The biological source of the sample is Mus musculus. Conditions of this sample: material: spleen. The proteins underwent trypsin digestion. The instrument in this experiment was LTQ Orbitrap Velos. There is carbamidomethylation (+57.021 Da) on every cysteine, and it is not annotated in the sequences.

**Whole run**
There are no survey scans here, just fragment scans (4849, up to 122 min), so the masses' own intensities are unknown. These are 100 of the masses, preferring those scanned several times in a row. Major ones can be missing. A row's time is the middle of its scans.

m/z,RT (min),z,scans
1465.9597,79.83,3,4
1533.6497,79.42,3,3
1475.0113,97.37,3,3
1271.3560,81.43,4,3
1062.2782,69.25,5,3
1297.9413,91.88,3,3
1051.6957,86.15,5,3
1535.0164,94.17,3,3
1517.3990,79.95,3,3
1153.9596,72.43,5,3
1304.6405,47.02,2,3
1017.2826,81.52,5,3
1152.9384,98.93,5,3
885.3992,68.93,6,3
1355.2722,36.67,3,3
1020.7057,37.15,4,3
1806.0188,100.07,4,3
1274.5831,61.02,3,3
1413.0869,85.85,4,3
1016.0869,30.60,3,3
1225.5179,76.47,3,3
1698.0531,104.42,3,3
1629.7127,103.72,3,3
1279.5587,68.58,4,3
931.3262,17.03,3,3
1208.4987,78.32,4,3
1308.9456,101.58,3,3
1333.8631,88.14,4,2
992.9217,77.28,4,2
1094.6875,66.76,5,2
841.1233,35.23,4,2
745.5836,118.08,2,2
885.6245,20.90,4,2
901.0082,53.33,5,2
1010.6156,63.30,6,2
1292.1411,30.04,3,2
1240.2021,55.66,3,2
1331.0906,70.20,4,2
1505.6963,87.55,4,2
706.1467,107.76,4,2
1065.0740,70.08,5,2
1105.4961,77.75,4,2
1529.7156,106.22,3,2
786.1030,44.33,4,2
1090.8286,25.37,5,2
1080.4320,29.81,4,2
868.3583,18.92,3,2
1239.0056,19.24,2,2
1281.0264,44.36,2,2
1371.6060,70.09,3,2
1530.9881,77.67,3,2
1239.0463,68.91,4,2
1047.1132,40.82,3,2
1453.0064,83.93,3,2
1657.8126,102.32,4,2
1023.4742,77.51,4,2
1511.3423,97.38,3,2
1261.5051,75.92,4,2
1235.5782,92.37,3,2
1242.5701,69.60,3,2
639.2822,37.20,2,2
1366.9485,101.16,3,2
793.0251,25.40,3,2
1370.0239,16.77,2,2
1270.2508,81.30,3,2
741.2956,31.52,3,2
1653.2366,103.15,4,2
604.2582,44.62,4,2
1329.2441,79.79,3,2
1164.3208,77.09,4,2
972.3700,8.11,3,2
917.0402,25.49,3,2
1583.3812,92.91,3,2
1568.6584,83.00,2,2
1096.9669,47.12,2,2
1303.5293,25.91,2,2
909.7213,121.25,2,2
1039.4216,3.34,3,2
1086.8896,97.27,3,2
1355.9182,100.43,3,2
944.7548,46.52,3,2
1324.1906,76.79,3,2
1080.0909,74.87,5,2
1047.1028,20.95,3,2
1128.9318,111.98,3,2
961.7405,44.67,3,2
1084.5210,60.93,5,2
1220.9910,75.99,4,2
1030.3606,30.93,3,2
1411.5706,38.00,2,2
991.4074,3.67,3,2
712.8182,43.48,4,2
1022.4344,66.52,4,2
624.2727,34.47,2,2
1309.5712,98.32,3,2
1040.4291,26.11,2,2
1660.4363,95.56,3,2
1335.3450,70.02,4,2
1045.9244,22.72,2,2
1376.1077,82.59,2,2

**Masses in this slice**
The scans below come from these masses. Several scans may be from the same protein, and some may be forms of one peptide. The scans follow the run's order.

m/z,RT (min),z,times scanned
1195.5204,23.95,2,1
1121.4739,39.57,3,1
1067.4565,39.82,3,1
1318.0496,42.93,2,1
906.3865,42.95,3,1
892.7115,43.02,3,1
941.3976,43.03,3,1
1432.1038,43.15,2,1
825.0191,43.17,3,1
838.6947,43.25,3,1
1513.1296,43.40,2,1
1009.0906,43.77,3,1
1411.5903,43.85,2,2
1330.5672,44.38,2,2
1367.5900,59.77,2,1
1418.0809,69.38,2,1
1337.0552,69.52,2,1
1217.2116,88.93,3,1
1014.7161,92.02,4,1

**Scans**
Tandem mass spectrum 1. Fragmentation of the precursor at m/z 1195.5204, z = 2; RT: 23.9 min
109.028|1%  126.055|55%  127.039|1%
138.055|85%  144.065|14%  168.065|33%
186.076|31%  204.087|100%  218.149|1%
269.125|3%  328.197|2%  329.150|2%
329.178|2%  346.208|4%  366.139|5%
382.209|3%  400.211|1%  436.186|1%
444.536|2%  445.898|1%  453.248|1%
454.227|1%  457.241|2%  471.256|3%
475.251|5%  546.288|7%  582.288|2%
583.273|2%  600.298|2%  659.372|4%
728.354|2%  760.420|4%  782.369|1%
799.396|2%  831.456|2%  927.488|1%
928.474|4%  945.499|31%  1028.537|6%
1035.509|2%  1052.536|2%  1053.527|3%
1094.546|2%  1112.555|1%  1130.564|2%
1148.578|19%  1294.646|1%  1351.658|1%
Best candidate: N[+1444.5339]ATLAEQAK (90%)
From: Hypoxia up-regulated protein 1 (Hyou1, Q9JKR6)
Annotated peaks: {"218.149": "y2", "346.208": "y3", "475.251": "y4", "546.288": "y5", "659.372": "y6", "760.420": "y7", "831.456": "y8", "471.256": "b5", "600.298": "b6", "728.354": "b7", "799.396": "b8", "328.197": "y3-H2O", "329.178": "y3-NH3", "457.241": "y4-H2O", "269.125": "b3-H2O", "382.209": "b4-H2O", "453.248": "b5-H2O", "454.227": "b5-NH3", "582.288": "b6-H2O", "583.273": "b6-NH3", "782.369": "b8-NH3", "138.055": "ox HexNAc fragment", "144.065": "ox HexNAc fragment", "168.065": "ox HexNAc-2H2O", "186.076": "ox HexNAc-H2O", "204.087": "ox HexNAc", "366.139": "ox HexHexNAc", "945.499": "Y0", "1148.578": "Y1", "1294.646": "Y1+Fuc", "1351.658": "Y2"}

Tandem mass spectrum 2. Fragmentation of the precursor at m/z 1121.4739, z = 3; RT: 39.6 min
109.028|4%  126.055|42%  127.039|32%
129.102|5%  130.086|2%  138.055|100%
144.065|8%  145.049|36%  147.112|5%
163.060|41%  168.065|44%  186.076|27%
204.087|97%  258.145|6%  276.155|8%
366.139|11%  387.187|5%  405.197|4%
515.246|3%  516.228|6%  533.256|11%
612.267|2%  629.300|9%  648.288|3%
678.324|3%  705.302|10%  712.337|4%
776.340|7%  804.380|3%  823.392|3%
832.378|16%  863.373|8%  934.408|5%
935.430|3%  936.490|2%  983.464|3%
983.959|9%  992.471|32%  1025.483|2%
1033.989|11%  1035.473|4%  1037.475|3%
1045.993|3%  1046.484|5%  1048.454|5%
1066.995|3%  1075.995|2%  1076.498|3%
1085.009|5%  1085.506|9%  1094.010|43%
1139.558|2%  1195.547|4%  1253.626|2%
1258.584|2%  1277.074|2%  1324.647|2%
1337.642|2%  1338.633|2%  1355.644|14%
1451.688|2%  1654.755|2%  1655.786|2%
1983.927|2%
Best candidate: NGTRAEPPLNASAGDQEEK and an N-glycan of composition HexNAc2Hex6 (+1378.476 Da), position not fixed by the fragments (90%)
From: Hypoxia up-regulated protein 1 (Hyou1, Q9JKR6)
Annotated peaks: {"147.112": "y1", "276.155": "y2", "405.197": "y3", "533.256": "y4", "648.288": "y5", "705.302": "y6", "776.340": "y7", "863.373": "y8", "934.408": "y9", "1048.454": "y10", "1258.584": "y12", "1355.644": "y13", "678.324": "y13^2+", "629.300": "b6", "936.490": "b9", "1451.688": "b15", "129.102": "y1-H2O", "130.086": "y1-NH3", "258.145": "y2-H2O", "387.187": "y3-H2O", "515.246": "y4-H2O", "516.228": "y4-NH3", "1337.642": "y13-H2O", "612.267": "b6-NH3", "138.055": "ox HexNAc fragment", "144.065": "ox HexNAc fragment", "168.065": "ox HexNAc-2H2O", "186.076": "ox HexNAc-H2O", "204.087": "ox HexNAc", "366.139": "ox HexHexNAc", "992.471": "Y0^2+", "1094.010": "Y1^2+", "1195.547": "Y2^2+", "1983.927": "Y0"}

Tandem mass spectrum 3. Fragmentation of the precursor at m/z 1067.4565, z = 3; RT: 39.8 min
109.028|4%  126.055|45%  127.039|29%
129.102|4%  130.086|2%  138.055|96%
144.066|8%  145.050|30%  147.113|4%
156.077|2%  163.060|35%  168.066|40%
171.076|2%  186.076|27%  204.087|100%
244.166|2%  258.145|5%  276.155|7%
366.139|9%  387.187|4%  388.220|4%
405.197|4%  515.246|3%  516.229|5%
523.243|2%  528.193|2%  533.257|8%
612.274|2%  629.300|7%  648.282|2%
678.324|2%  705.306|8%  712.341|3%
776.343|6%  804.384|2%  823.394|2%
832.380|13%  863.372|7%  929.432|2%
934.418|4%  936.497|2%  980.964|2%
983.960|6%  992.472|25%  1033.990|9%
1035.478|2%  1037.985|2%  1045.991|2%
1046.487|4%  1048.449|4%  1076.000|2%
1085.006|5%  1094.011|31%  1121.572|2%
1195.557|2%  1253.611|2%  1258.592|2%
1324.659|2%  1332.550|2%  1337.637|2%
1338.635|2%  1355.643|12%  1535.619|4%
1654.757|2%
Best candidate: NGTRAEPPLNASAGDQEEK with an N-glycan of composition HexNAc2Hex5 (+1216.423 Da) (unlocalised) (90%)
From: Hypoxia up-regulated protein 1 (Hyou1, Q9JKR6)
Annotated peaks: {"147.113": "y1", "276.155": "y2", "405.197": "y3", "533.257": "y4", "648.282": "y5", "705.306": "y6", "776.343": "y7", "863.372": "y8", "934.418": "y9", "1048.449": "y10", "1258.592": "y12", "1355.643": "y13", "678.324": "y13^2+", "629.300": "b6", "936.497": "b9", "1121.572": "b11", "129.102": "y1-H2O", "130.086": "y1-NH3", "258.145": "y2-H2O", "387.187": "y3-H2O", "515.246": "y4-H2O", "516.229": "y4-NH3", "1337.637": "y13-H2O", "612.274": "b6-NH3", "138.055": "ox HexNAc fragment", "144.066": "ox HexNAc fragment", "168.066": "ox HexNAc-2H2O", "186.076": "ox HexNAc-H2O", "204.087": "ox HexNAc", "366.139": "ox HexHexNAc", "528.193": "ox Hex2HexNAc", "992.472": "Y0^2+", "1094.011": "Y1^2+", "1195.557": "Y2^2+", "1338.635": "y13-H2O 13C"}

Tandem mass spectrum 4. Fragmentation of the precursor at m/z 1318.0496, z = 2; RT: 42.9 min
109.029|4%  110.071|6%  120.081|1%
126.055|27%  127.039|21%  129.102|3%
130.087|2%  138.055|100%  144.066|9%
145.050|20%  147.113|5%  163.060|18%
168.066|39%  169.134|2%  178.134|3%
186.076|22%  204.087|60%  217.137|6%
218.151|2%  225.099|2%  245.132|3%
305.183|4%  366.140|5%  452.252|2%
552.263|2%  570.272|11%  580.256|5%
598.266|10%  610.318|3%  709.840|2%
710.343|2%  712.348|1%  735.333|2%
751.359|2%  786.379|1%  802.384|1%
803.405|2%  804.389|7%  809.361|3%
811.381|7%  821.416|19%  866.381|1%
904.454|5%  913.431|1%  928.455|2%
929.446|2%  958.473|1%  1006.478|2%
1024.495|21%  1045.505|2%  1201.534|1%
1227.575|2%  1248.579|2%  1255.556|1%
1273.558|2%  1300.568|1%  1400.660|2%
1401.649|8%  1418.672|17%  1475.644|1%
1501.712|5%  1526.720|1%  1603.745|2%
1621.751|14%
Best candidate: IMESHPN[+1216.4229]GTFSAK (90%)
From: Immunoglobulin heavy constant mu (Ighm, P01872)
Annotated peaks: {"147.113": "y1", "218.151": "y2", "305.183": "y3", "452.252": "y4", "610.318": "y6", "821.416": "y8", "958.473": "y9", "1045.505": "y10", "245.132": "b2", "598.266": "b5", "809.361": "b7", "866.381": "b8", "1201.534": "b11", "129.102": "y1-H2O", "130.087": "y1-NH3", "803.405": "y8-H2O", "804.389": "y8-NH3", "580.256": "b5-H2O", "217.137": "a2", "570.272": "a5", "138.055": "ox HexNAc fragment", "144.066": "ox HexNAc fragment", "168.066": "ox HexNAc-2H2O", "186.076": "ox HexNAc-H2O", "204.087": "ox HexNAc", "366.140": "ox HexHexNAc", "709.840": "Y0^2+", "811.381": "Y1^2+", "1418.672": "Y0", "1621.751": "Y1", "225.099": "int. SH", "110.071": "imm. H", "120.081": "imm. F", "710.343": "Y0^2+ 13C"}

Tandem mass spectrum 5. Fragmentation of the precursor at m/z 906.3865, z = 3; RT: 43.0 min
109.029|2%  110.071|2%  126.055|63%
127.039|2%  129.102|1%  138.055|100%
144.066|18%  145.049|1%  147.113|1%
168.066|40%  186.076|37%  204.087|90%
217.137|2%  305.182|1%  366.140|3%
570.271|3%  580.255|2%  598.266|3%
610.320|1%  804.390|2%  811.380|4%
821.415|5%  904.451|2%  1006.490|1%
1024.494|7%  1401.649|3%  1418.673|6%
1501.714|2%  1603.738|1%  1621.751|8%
Best candidate: IMESHPN[+1298.4760]GTFSAK (90%)
From: Immunoglobulin heavy constant mu (Ighm, P01872)
Annotated peaks: {"147.113": "y1", "305.182": "y3", "610.320": "y6", "821.415": "y8", "598.266": "b5", "129.102": "y1-H2O", "804.390": "y8-NH3", "580.255": "b5-H2O", "217.137": "a2", "570.271": "a5", "138.055": "ox HexNAc fragment", "144.066": "ox HexNAc fragment", "168.066": "ox HexNAc-2H2O", "186.076": "ox HexNAc-H2O", "204.087": "ox HexNAc", "366.140": "ox HexHexNAc", "811.380": "Y1^2+", "1418.673": "Y0", "1621.751": "Y1", "110.071": "imm. H"}

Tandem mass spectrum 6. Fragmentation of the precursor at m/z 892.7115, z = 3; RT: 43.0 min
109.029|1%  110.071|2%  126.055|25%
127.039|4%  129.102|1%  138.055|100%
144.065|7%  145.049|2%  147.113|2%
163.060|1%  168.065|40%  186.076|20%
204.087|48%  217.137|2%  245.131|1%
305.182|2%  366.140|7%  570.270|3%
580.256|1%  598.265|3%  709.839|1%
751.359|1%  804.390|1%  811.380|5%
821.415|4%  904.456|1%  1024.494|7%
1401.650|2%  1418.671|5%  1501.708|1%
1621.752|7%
Best candidate: IMESHPN[+1257.4494]GTFSAK (90%)
From: Immunoglobulin heavy constant mu (Ighm, P01872)
Annotated peaks: {"147.113": "y1", "305.182": "y3", "821.415": "y8", "245.131": "b2", "598.265": "b5", "129.102": "y1-H2O", "804.390": "y8-NH3", "580.256": "b5-H2O", "217.137": "a2", "570.270": "a5", "138.055": "ox HexNAc fragment", "144.065": "ox HexNAc fragment", "168.065": "ox HexNAc-2H2O", "186.076": "ox HexNAc-H2O", "204.087": "ox HexNAc", "366.140": "ox HexHexNAc", "709.839": "Y0^2+", "811.380": "Y1^2+", "1418.671": "Y0", "1621.752": "Y1", "110.071": "imm. H"}

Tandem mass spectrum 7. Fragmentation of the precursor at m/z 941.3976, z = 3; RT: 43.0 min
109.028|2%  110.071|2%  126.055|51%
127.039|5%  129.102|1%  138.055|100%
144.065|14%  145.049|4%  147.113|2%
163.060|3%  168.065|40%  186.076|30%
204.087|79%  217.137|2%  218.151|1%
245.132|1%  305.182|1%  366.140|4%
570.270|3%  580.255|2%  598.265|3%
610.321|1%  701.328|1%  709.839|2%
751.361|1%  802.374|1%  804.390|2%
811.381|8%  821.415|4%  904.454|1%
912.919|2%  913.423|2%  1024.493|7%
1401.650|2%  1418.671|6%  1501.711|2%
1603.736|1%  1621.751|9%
Best candidate: IMESHPNGTFSAK, glycosylated (about 1404 Da of glycan, composition uncertain) (90%)
From: Immunoglobulin heavy constant mu (Ighm, P01872)
Annotated peaks: {"147.113": "y1", "218.151": "y2", "305.182": "y3", "610.321": "y6", "821.415": "y8", "245.132": "b2", "598.265": "b5", "129.102": "y1-H2O", "804.390": "y8-NH3", "580.255": "b5-H2O", "217.137": "a2", "570.270": "a5", "138.055": "ox HexNAc fragment", "144.065": "ox HexNAc fragment", "168.065": "ox HexNAc-2H2O", "186.076": "ox HexNAc-H2O", "204.087": "ox HexNAc", "366.140": "ox HexHexNAc", "709.839": "Y0^2+", "811.381": "Y1^2+", "912.919": "Y2^2+", "1418.671": "Y0", "1621.751": "Y1", "110.071": "imm. H", "913.423": "Y2^2+ 13C"}

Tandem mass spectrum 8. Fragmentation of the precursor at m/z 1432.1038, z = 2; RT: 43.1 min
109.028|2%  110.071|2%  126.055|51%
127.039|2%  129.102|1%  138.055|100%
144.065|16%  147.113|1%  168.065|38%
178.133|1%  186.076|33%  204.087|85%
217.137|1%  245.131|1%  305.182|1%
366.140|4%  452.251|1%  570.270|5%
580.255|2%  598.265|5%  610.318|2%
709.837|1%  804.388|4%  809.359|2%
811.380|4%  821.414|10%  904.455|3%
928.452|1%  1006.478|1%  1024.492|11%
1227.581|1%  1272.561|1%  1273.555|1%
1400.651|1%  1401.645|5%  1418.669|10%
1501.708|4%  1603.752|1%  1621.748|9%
Best candidate: IMESHPNGTFSAK, glycosylated (about 1445 Da of glycan, composition uncertain) (90%)
From: Immunoglobulin heavy constant mu (Ighm, P01872)
Annotated peaks: {"147.113": "y1", "305.182": "y3", "452.251": "y4", "610.318": "y6", "821.414": "y8", "245.131": "b2", "598.265": "b5", "809.359": "b7", "1272.561": "b12", "129.102": "y1-H2O", "804.388": "y8-NH3", "580.255": "b5-H2O", "217.137": "a2", "570.270": "a5", "138.055": "ox HexNAc fragment", "144.065": "ox HexNAc fragment", "168.065": "ox HexNAc-2H2O", "186.076": "ox HexNAc-H2O", "204.087": "ox HexNAc", "366.140": "ox HexHexNAc", "709.837": "Y0^2+", "811.380": "Y1^2+", "1418.669": "Y0", "1621.748": "Y1", "110.071": "imm. H", "1273.555": "b12 13C"}

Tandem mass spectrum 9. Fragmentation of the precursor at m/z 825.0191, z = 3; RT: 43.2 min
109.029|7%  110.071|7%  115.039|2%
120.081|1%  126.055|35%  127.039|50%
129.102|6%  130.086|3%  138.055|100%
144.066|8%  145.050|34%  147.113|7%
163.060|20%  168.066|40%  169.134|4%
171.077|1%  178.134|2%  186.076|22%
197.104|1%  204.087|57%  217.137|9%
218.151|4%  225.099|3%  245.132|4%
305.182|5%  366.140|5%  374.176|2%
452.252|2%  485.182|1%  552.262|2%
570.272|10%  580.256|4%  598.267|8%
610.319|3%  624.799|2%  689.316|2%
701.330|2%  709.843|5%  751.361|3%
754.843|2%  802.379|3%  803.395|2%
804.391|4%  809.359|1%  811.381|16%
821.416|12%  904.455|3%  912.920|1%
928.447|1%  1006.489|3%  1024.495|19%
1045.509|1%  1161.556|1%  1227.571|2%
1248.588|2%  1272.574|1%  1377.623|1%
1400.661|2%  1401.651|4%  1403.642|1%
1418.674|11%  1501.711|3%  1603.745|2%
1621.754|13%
Best candidate: IMESHPN[+1054.3700]GTFSAK (90%)
From: Immunoglobulin heavy constant mu (Ighm, P01872)
Annotated peaks: {"147.113": "y1", "218.151": "y2", "305.182": "y3", "452.252": "y4", "610.319": "y6", "821.416": "y8", "1045.509": "y10", "245.132": "b2", "374.176": "b3", "598.267": "b5", "809.359": "b7", "1272.574": "b12", "129.102": "y1-H2O", "130.086": "y1-NH3", "804.391": "y8-NH3", "580.256": "b5-H2O", "217.137": "a2", "570.272": "a5", "138.055": "ox HexNAc fragment", "144.066": "ox HexNAc fragment", "168.066": "ox HexNAc-2H2O", "186.076": "ox HexNAc-H2O", "204.087": "ox HexNAc", "366.140": "ox HexHexNAc", "709.843": "Y0^2+", "811.381": "Y1^2+", "912.920": "Y2^2+", "1418.674": "Y0", "1621.754": "Y1", "197.104": "int. SH-CO", "225.099": "int. SH", "485.182": "int. MESH", "110.071": "imm. H", "120.081": "imm. F"}

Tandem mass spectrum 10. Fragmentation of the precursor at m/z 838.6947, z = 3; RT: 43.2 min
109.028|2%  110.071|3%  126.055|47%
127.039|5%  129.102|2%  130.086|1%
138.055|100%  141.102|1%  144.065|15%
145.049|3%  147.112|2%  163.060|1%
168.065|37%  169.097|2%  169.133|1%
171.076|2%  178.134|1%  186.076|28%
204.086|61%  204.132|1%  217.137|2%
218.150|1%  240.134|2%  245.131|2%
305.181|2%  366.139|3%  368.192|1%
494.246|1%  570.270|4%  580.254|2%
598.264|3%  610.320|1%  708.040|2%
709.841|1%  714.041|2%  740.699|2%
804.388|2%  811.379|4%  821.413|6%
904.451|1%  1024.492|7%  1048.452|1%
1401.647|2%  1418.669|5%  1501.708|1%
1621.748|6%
Best candidate: IMESHPN[+1095.3966]GTFSAK (90%)
From: Immunoglobulin heavy constant mu (Ighm, P01872)
Annotated peaks: {"147.112": "y1", "218.150": "y2", "305.181": "y3", "610.320": "y6", "821.413": "y8", "245.131": "b2", "598.264": "b5", "129.102": "y1-H2O", "130.086": "y1-NH3", "804.388": "y8-NH3", "580.254": "b5-H2O", "217.137": "a2", "570.270": "a5", "138.055": "ox HexNAc fragment", "144.065": "ox HexNAc fragment", "168.065": "ox HexNAc-2H2O", "186.076": "ox HexNAc-H2O", "204.086": "ox HexNAc", "366.139": "ox HexHexNAc", "709.841": "Y0^2+", "811.379": "Y1^2+", "1418.669": "Y0", "1621.748": "Y1", "110.071": "imm. H"}

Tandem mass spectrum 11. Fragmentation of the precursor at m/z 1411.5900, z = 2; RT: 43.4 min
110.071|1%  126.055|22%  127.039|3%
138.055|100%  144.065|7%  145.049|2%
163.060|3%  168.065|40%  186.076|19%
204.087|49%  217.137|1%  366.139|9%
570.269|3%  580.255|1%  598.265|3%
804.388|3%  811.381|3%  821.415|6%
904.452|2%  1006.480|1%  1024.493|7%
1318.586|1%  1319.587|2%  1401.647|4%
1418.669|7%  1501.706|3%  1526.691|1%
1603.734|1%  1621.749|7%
Best candidate: not identified

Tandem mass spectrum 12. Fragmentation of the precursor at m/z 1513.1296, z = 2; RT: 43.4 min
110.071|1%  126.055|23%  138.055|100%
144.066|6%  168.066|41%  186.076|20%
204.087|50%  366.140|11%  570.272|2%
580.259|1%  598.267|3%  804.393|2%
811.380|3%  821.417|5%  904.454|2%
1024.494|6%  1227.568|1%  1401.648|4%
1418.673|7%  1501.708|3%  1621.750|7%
Best candidate: no confident match

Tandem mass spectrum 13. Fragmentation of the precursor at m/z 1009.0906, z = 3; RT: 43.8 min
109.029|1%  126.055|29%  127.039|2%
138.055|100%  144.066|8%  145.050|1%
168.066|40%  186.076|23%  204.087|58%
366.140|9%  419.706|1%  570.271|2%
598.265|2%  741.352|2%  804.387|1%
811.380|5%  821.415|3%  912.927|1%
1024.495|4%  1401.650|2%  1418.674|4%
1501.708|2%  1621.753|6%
Best candidate: unknown

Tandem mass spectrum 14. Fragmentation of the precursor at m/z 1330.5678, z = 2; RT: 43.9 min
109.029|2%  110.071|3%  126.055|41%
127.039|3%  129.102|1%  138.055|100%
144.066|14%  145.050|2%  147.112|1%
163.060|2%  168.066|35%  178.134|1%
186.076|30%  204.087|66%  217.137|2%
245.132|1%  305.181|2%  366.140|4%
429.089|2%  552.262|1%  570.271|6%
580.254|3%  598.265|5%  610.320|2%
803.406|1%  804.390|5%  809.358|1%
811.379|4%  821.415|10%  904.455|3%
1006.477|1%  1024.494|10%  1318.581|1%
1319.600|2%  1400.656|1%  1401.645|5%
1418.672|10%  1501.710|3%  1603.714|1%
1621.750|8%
Best candidate: IMESHPNGTFSAK, glycosylated (about 1241 Da of glycan, composition uncertain) (90%)
From: Immunoglobulin heavy constant mu (Ighm, P01872)
Annotated peaks: {"147.112": "y1", "305.181": "y3", "610.320": "y6", "821.415": "y8", "245.132": "b2", "598.265": "b5", "809.358": "b7", "129.102": "y1-H2O", "803.406": "y8-H2O", "804.390": "y8-NH3", "580.254": "b5-H2O", "217.137": "a2", "570.271": "a5", "138.055": "ox HexNAc fragment", "144.066": "ox HexNAc fragment", "168.066": "ox HexNAc-2H2O", "186.076": "ox HexNAc-H2O", "204.087": "ox HexNAc", "366.140": "ox HexHexNAc", "811.379": "Y1^2+", "1418.672": "Y0", "1621.750": "Y1", "110.071": "imm. H"}

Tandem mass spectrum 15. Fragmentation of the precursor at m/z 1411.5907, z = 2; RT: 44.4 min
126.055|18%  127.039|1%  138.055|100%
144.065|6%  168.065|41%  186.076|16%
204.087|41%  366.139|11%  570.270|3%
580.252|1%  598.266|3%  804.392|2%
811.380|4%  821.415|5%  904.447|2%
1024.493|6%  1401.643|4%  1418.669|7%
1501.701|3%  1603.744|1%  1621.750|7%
Best candidate: not identified

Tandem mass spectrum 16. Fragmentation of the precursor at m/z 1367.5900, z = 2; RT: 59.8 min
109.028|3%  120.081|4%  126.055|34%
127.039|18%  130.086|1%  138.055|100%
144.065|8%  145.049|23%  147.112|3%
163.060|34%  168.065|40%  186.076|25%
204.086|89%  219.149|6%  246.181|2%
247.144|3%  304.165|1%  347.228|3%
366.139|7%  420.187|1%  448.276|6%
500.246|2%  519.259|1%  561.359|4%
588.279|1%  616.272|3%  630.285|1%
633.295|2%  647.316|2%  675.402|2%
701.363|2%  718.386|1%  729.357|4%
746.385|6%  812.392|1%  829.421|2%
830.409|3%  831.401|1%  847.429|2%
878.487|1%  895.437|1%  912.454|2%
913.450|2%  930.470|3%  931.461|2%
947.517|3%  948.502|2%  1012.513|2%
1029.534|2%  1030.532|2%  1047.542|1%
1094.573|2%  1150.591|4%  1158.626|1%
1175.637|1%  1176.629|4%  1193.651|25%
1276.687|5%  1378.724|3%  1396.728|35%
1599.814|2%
Best candidate: VFGSQN[+1540.5285]LTTVK (90%)
From: Hypoxia up-regulated protein 1 (Hyou1, Q9JKR6)
Annotated peaks: {"147.112": "y1", "246.181": "y2", "347.228": "y3", "448.276": "y4", "561.359": "y5", "675.402": "y6", "947.517": "y9", "1094.573": "y10", "247.144": "b2", "304.165": "b3", "519.259": "b5", "633.295": "b6", "746.385": "b7", "847.429": "b8", "1047.542": "b10", "130.086": "y1-NH3", "616.272": "b6-NH3", "729.357": "b7-NH3", "829.421": "b8-H2O", "830.409": "b8-NH3", "930.470": "b9-H2O", "1029.534": "b10-H2O", "219.149": "a2", "718.386": "a7", "138.055": "ox HexNAc fragment", "144.065": "ox HexNAc fragment", "168.065": "ox HexNAc-2H2O", "186.076": "ox HexNAc-H2O", "204.086": "ox HexNAc", "366.139": "ox HexHexNAc", "1193.651": "Y0", "1396.728": "Y1", "1599.814": "Y2", "420.187": "int. FGSQ", "120.081": "imm. F", "1030.532": "b10-H2O 13C"}

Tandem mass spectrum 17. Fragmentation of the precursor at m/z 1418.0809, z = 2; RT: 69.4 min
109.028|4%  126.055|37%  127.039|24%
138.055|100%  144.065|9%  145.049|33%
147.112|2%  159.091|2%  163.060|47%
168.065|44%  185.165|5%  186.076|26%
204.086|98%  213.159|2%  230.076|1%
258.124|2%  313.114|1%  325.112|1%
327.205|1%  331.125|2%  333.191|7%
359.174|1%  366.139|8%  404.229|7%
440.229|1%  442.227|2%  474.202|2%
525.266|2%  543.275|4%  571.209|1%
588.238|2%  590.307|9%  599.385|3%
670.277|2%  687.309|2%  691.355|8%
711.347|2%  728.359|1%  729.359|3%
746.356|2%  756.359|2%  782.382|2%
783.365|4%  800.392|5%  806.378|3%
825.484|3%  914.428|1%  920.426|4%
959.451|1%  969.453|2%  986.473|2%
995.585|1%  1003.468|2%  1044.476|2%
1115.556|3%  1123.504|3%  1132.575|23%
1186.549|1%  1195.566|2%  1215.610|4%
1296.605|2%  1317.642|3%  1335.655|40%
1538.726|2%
Best candidate: VIN[+1702.5813]DTWAWK (90%)
From: Hypoxia up-regulated protein 1 (Hyou1, Q9JKR6)
Annotated peaks: {"147.112": "y1", "333.191": "y2", "404.229": "y3", "590.307": "y4", "691.355": "y5", "806.378": "y6", "920.426": "y7", "213.159": "b2", "327.205": "b3", "442.227": "b4", "543.275": "b5", "729.359": "b6", "800.392": "b7", "986.473": "b8", "525.266": "b5-H2O", "711.347": "b6-H2O", "782.382": "b7-H2O", "783.365": "b7-NH3", "969.453": "b8-NH3", "185.165": "a2", "138.055": "ox HexNAc fragment", "144.065": "ox HexNAc fragment", "168.065": "ox HexNAc-2H2O", "186.076": "ox HexNAc-H2O", "204.086": "ox HexNAc", "366.139": "ox HexHexNAc", "1132.575": "Y0", "1335.655": "Y1", "1538.726": "Y2", "230.076": "int. ND", "258.124": "int. WA", "313.114": "int. NDT-H2O", "331.125": "int. NDT", "159.091": "imm. W"}

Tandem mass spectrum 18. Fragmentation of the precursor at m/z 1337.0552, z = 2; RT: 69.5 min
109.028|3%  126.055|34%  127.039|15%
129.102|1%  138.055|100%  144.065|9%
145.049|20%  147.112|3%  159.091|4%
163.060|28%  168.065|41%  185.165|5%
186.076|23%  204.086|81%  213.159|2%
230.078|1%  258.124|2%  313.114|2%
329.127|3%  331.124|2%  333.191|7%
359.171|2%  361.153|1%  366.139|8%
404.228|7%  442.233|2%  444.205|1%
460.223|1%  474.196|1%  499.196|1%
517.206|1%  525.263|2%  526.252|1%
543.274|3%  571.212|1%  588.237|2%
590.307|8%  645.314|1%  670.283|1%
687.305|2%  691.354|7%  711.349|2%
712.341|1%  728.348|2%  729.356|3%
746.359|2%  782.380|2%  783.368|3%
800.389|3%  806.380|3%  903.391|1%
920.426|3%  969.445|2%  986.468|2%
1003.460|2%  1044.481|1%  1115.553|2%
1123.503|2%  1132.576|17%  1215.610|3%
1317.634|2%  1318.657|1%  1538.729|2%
Best candidate: VIN[+1540.5285]DTWAWK (90%)
From: Hypoxia up-regulated protein 1 (Hyou1, Q9JKR6)
Annotated peaks: {"147.112": "y1", "333.191": "y2", "404.228": "y3", "590.307": "y4", "691.354": "y5", "806.380": "y6", "920.426": "y7", "213.159": "b2", "442.233": "b4", "543.274": "b5", "729.356": "b6", "800.389": "b7", "986.468": "b8", "129.102": "y1-H2O", "903.391": "y7-NH3", "525.263": "b5-H2O", "526.252": "b5-NH3", "711.349": "b6-H2O", "782.380": "b7-H2O", "783.368": "b7-NH3", "969.445": "b8-NH3", "185.165": "a2", "138.055": "ox HexNAc fragment", "144.065": "ox HexNAc fragment", "168.065": "ox HexNAc-2H2O", "186.076": "ox HexNAc-H2O", "204.086": "ox HexNAc", "366.139": "ox HexHexNAc", "1132.576": "Y0", "1538.729": "Y2", "230.078": "int. ND", "258.124": "int. WA", "313.114": "int. NDT-H2O", "331.124": "int. NDT", "359.171": "int. TWA", "444.205": "int. WAW", "474.196": "int. DTWA", "517.206": "int. NDTW", "159.091": "imm. W"}

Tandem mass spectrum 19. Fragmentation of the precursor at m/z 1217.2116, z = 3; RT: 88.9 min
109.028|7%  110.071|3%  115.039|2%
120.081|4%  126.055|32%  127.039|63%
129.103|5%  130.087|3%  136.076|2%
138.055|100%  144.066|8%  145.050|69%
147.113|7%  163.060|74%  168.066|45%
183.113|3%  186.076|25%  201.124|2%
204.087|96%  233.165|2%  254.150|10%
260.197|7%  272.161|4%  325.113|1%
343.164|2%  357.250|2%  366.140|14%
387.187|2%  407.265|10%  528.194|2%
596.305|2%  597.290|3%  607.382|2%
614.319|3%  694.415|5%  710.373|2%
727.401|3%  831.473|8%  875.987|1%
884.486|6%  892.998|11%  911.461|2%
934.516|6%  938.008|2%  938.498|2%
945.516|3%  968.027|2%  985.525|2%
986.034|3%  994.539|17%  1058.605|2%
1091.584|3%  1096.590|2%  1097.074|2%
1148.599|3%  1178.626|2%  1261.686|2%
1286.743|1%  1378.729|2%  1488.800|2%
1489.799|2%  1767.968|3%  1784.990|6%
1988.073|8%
Best candidate: LSALDNLLN[+1864.6342]HSSIFLK (90%)
From: Hypoxia up-regulated protein 1 (Hyou1, Q9JKR6)
Annotated peaks: {"147.113": "y1", "260.197": "y2", "407.265": "y3", "607.382": "y5", "694.415": "y6", "831.473": "y7", "945.516": "y8", "1058.605": "y9", "201.124": "b2", "272.161": "b3", "614.319": "b6", "727.401": "b7", "1091.584": "b10", "1178.626": "b11", "1378.729": "b13", "129.103": "y1-H2O", "130.087": "y1-NH3", "183.113": "b2-H2O", "254.150": "b3-H2O", "596.305": "b6-H2O", "597.290": "b6-NH3", "710.373": "b7-NH3", "138.055": "ox HexNAc fragment", "144.066": "ox HexNAc fragment", "168.066": "ox HexNAc-2H2O", "186.076": "ox HexNAc-H2O", "204.087": "ox HexNAc", "366.140": "ox HexHexNAc", "528.194": "ox Hex2HexNAc", "892.998": "Y0^2+", "994.539": "Y1^2+", "1784.990": "Y0", "1988.073": "Y1", "343.164": "int. LDN", "387.187": "int. SALD", "110.071": "imm. H", "120.081": "imm. F"}

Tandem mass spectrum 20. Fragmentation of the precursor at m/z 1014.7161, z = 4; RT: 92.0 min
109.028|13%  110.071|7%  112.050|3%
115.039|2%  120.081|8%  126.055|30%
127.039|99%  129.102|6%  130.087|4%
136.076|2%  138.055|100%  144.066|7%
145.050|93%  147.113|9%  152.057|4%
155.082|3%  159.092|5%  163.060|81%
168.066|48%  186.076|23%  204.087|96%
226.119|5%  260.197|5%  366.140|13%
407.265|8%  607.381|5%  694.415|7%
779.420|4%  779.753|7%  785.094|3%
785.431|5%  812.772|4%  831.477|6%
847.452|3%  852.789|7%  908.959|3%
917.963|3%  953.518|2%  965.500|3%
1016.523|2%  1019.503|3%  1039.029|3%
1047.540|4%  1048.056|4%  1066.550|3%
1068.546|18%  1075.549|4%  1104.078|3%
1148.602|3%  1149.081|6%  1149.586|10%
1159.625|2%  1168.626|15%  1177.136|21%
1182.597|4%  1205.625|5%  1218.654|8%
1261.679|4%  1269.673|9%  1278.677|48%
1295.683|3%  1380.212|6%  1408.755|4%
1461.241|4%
Best candidate: WPERLSALDNLLN[+1702.5813]HSSIFLK (90%)
From: Hypoxia up-regulated protein 1 (Hyou1, Q9JKR6)
Annotated peaks: {"147.113": "y1", "260.197": "y2", "407.265": "y3", "607.381": "y5", "694.415": "y6", "831.477": "y7", "953.518": "b8", "1068.546": "b9", "1182.597": "b10", "1295.683": "b11", "1408.755": "b12", "1047.540": "b18^2+", "1104.078": "b19^2+", "129.102": "y1-H2O", "130.087": "y1-NH3", "908.959": "b16-NH3^2+", "965.500": "b17-NH3^2+", "1039.029": "b18-NH3^2+", "138.055": "ox HexNAc fragment", "144.066": "ox HexNAc fragment", "168.066": "ox HexNAc-2H2O", "186.076": "ox HexNAc-H2O", "204.087": "ox HexNAc", "366.140": "ox HexHexNAc", "785.094": "Y0^3+", "852.789": "Y1^3+", "1177.136": "Y0^2+", "1278.677": "Y1^2+", "1380.212": "Y2^2+", "1461.241": "Y3^2+", "110.071": "imm. H", "120.081": "imm. F", "159.092": "imm. W", "785.431": "Y0^3+ 13C"}

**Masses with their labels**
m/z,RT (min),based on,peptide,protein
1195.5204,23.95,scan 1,N[+1444.5339]ATLAEQAK,Hyou1
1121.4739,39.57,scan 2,NGTRAEPPLNASAGDQEEK with an N-glycan of composition HexNAc2Hex6 (+1378.476 Da); the site is not settled,Hyou1
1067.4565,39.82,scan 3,"NGTRAEPPLNASAGDQEEK, carrying an N-glycan of composition HexNAc2Hex5 (+1216.423 Da) at an undetermined site",Hyou1
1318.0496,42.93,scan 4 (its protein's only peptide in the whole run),IMESHPN[+1216.4229]GTFSAK,Ighm (rests on one peptide)
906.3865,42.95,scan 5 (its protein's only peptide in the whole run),IMESHPN[+1298.4760]GTFSAK,Ighm (rests on one peptide)
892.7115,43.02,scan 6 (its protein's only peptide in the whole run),IMESHPN[+1257.4494]GTFSAK,Ighm (rests on one peptide)
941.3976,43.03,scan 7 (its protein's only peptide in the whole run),IMESHPNGTFSAK plus an N-glycan near 1404 Da; its composition is open,Ighm (rests on one peptide)
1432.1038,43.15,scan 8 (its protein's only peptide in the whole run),IMESHPNGTFSAK plus an N-glycan near 1445 Da; its composition is open,Ighm (rests on one peptide)
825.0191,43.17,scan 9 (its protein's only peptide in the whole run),IMESHPN[+1054.3700]GTFSAK,Ighm (rests on one peptide)
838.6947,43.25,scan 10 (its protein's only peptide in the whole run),IMESHPN[+1095.3966]GTFSAK,Ighm (rests on one peptide)
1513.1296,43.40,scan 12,unknown,-
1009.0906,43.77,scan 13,unknown,-
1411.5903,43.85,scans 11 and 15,unknown,-
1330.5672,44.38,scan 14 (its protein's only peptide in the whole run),IMESHPNGTFSAK carrying about 1241 Da of N-glycan of unsettled composition,Ighm (rests on one peptide)
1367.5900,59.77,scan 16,VFGSQN[+1540.5285]LTTVK,Hyou1
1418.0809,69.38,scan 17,VIN[+1702.5813]DTWAWK,Hyou1
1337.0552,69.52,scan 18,VIN[+1540.5285]DTWAWK,Hyou1
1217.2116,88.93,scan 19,LSALDNLLN[+1864.6342]HSSIFLK,Hyou1
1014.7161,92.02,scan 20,WPERLSALDNLLN[+1702.5813]HSSIFLK,Hyou1

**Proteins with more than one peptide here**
- Scans 1, 2, 3, 16, 17, 18, 19 and 20: 6 peptides of Hypoxia up-regulated protein 1 (Hyou1, Q9JKR6). These scans cover residues 510-520, 818-837, 860-877 and 922-940 of its 999 residues.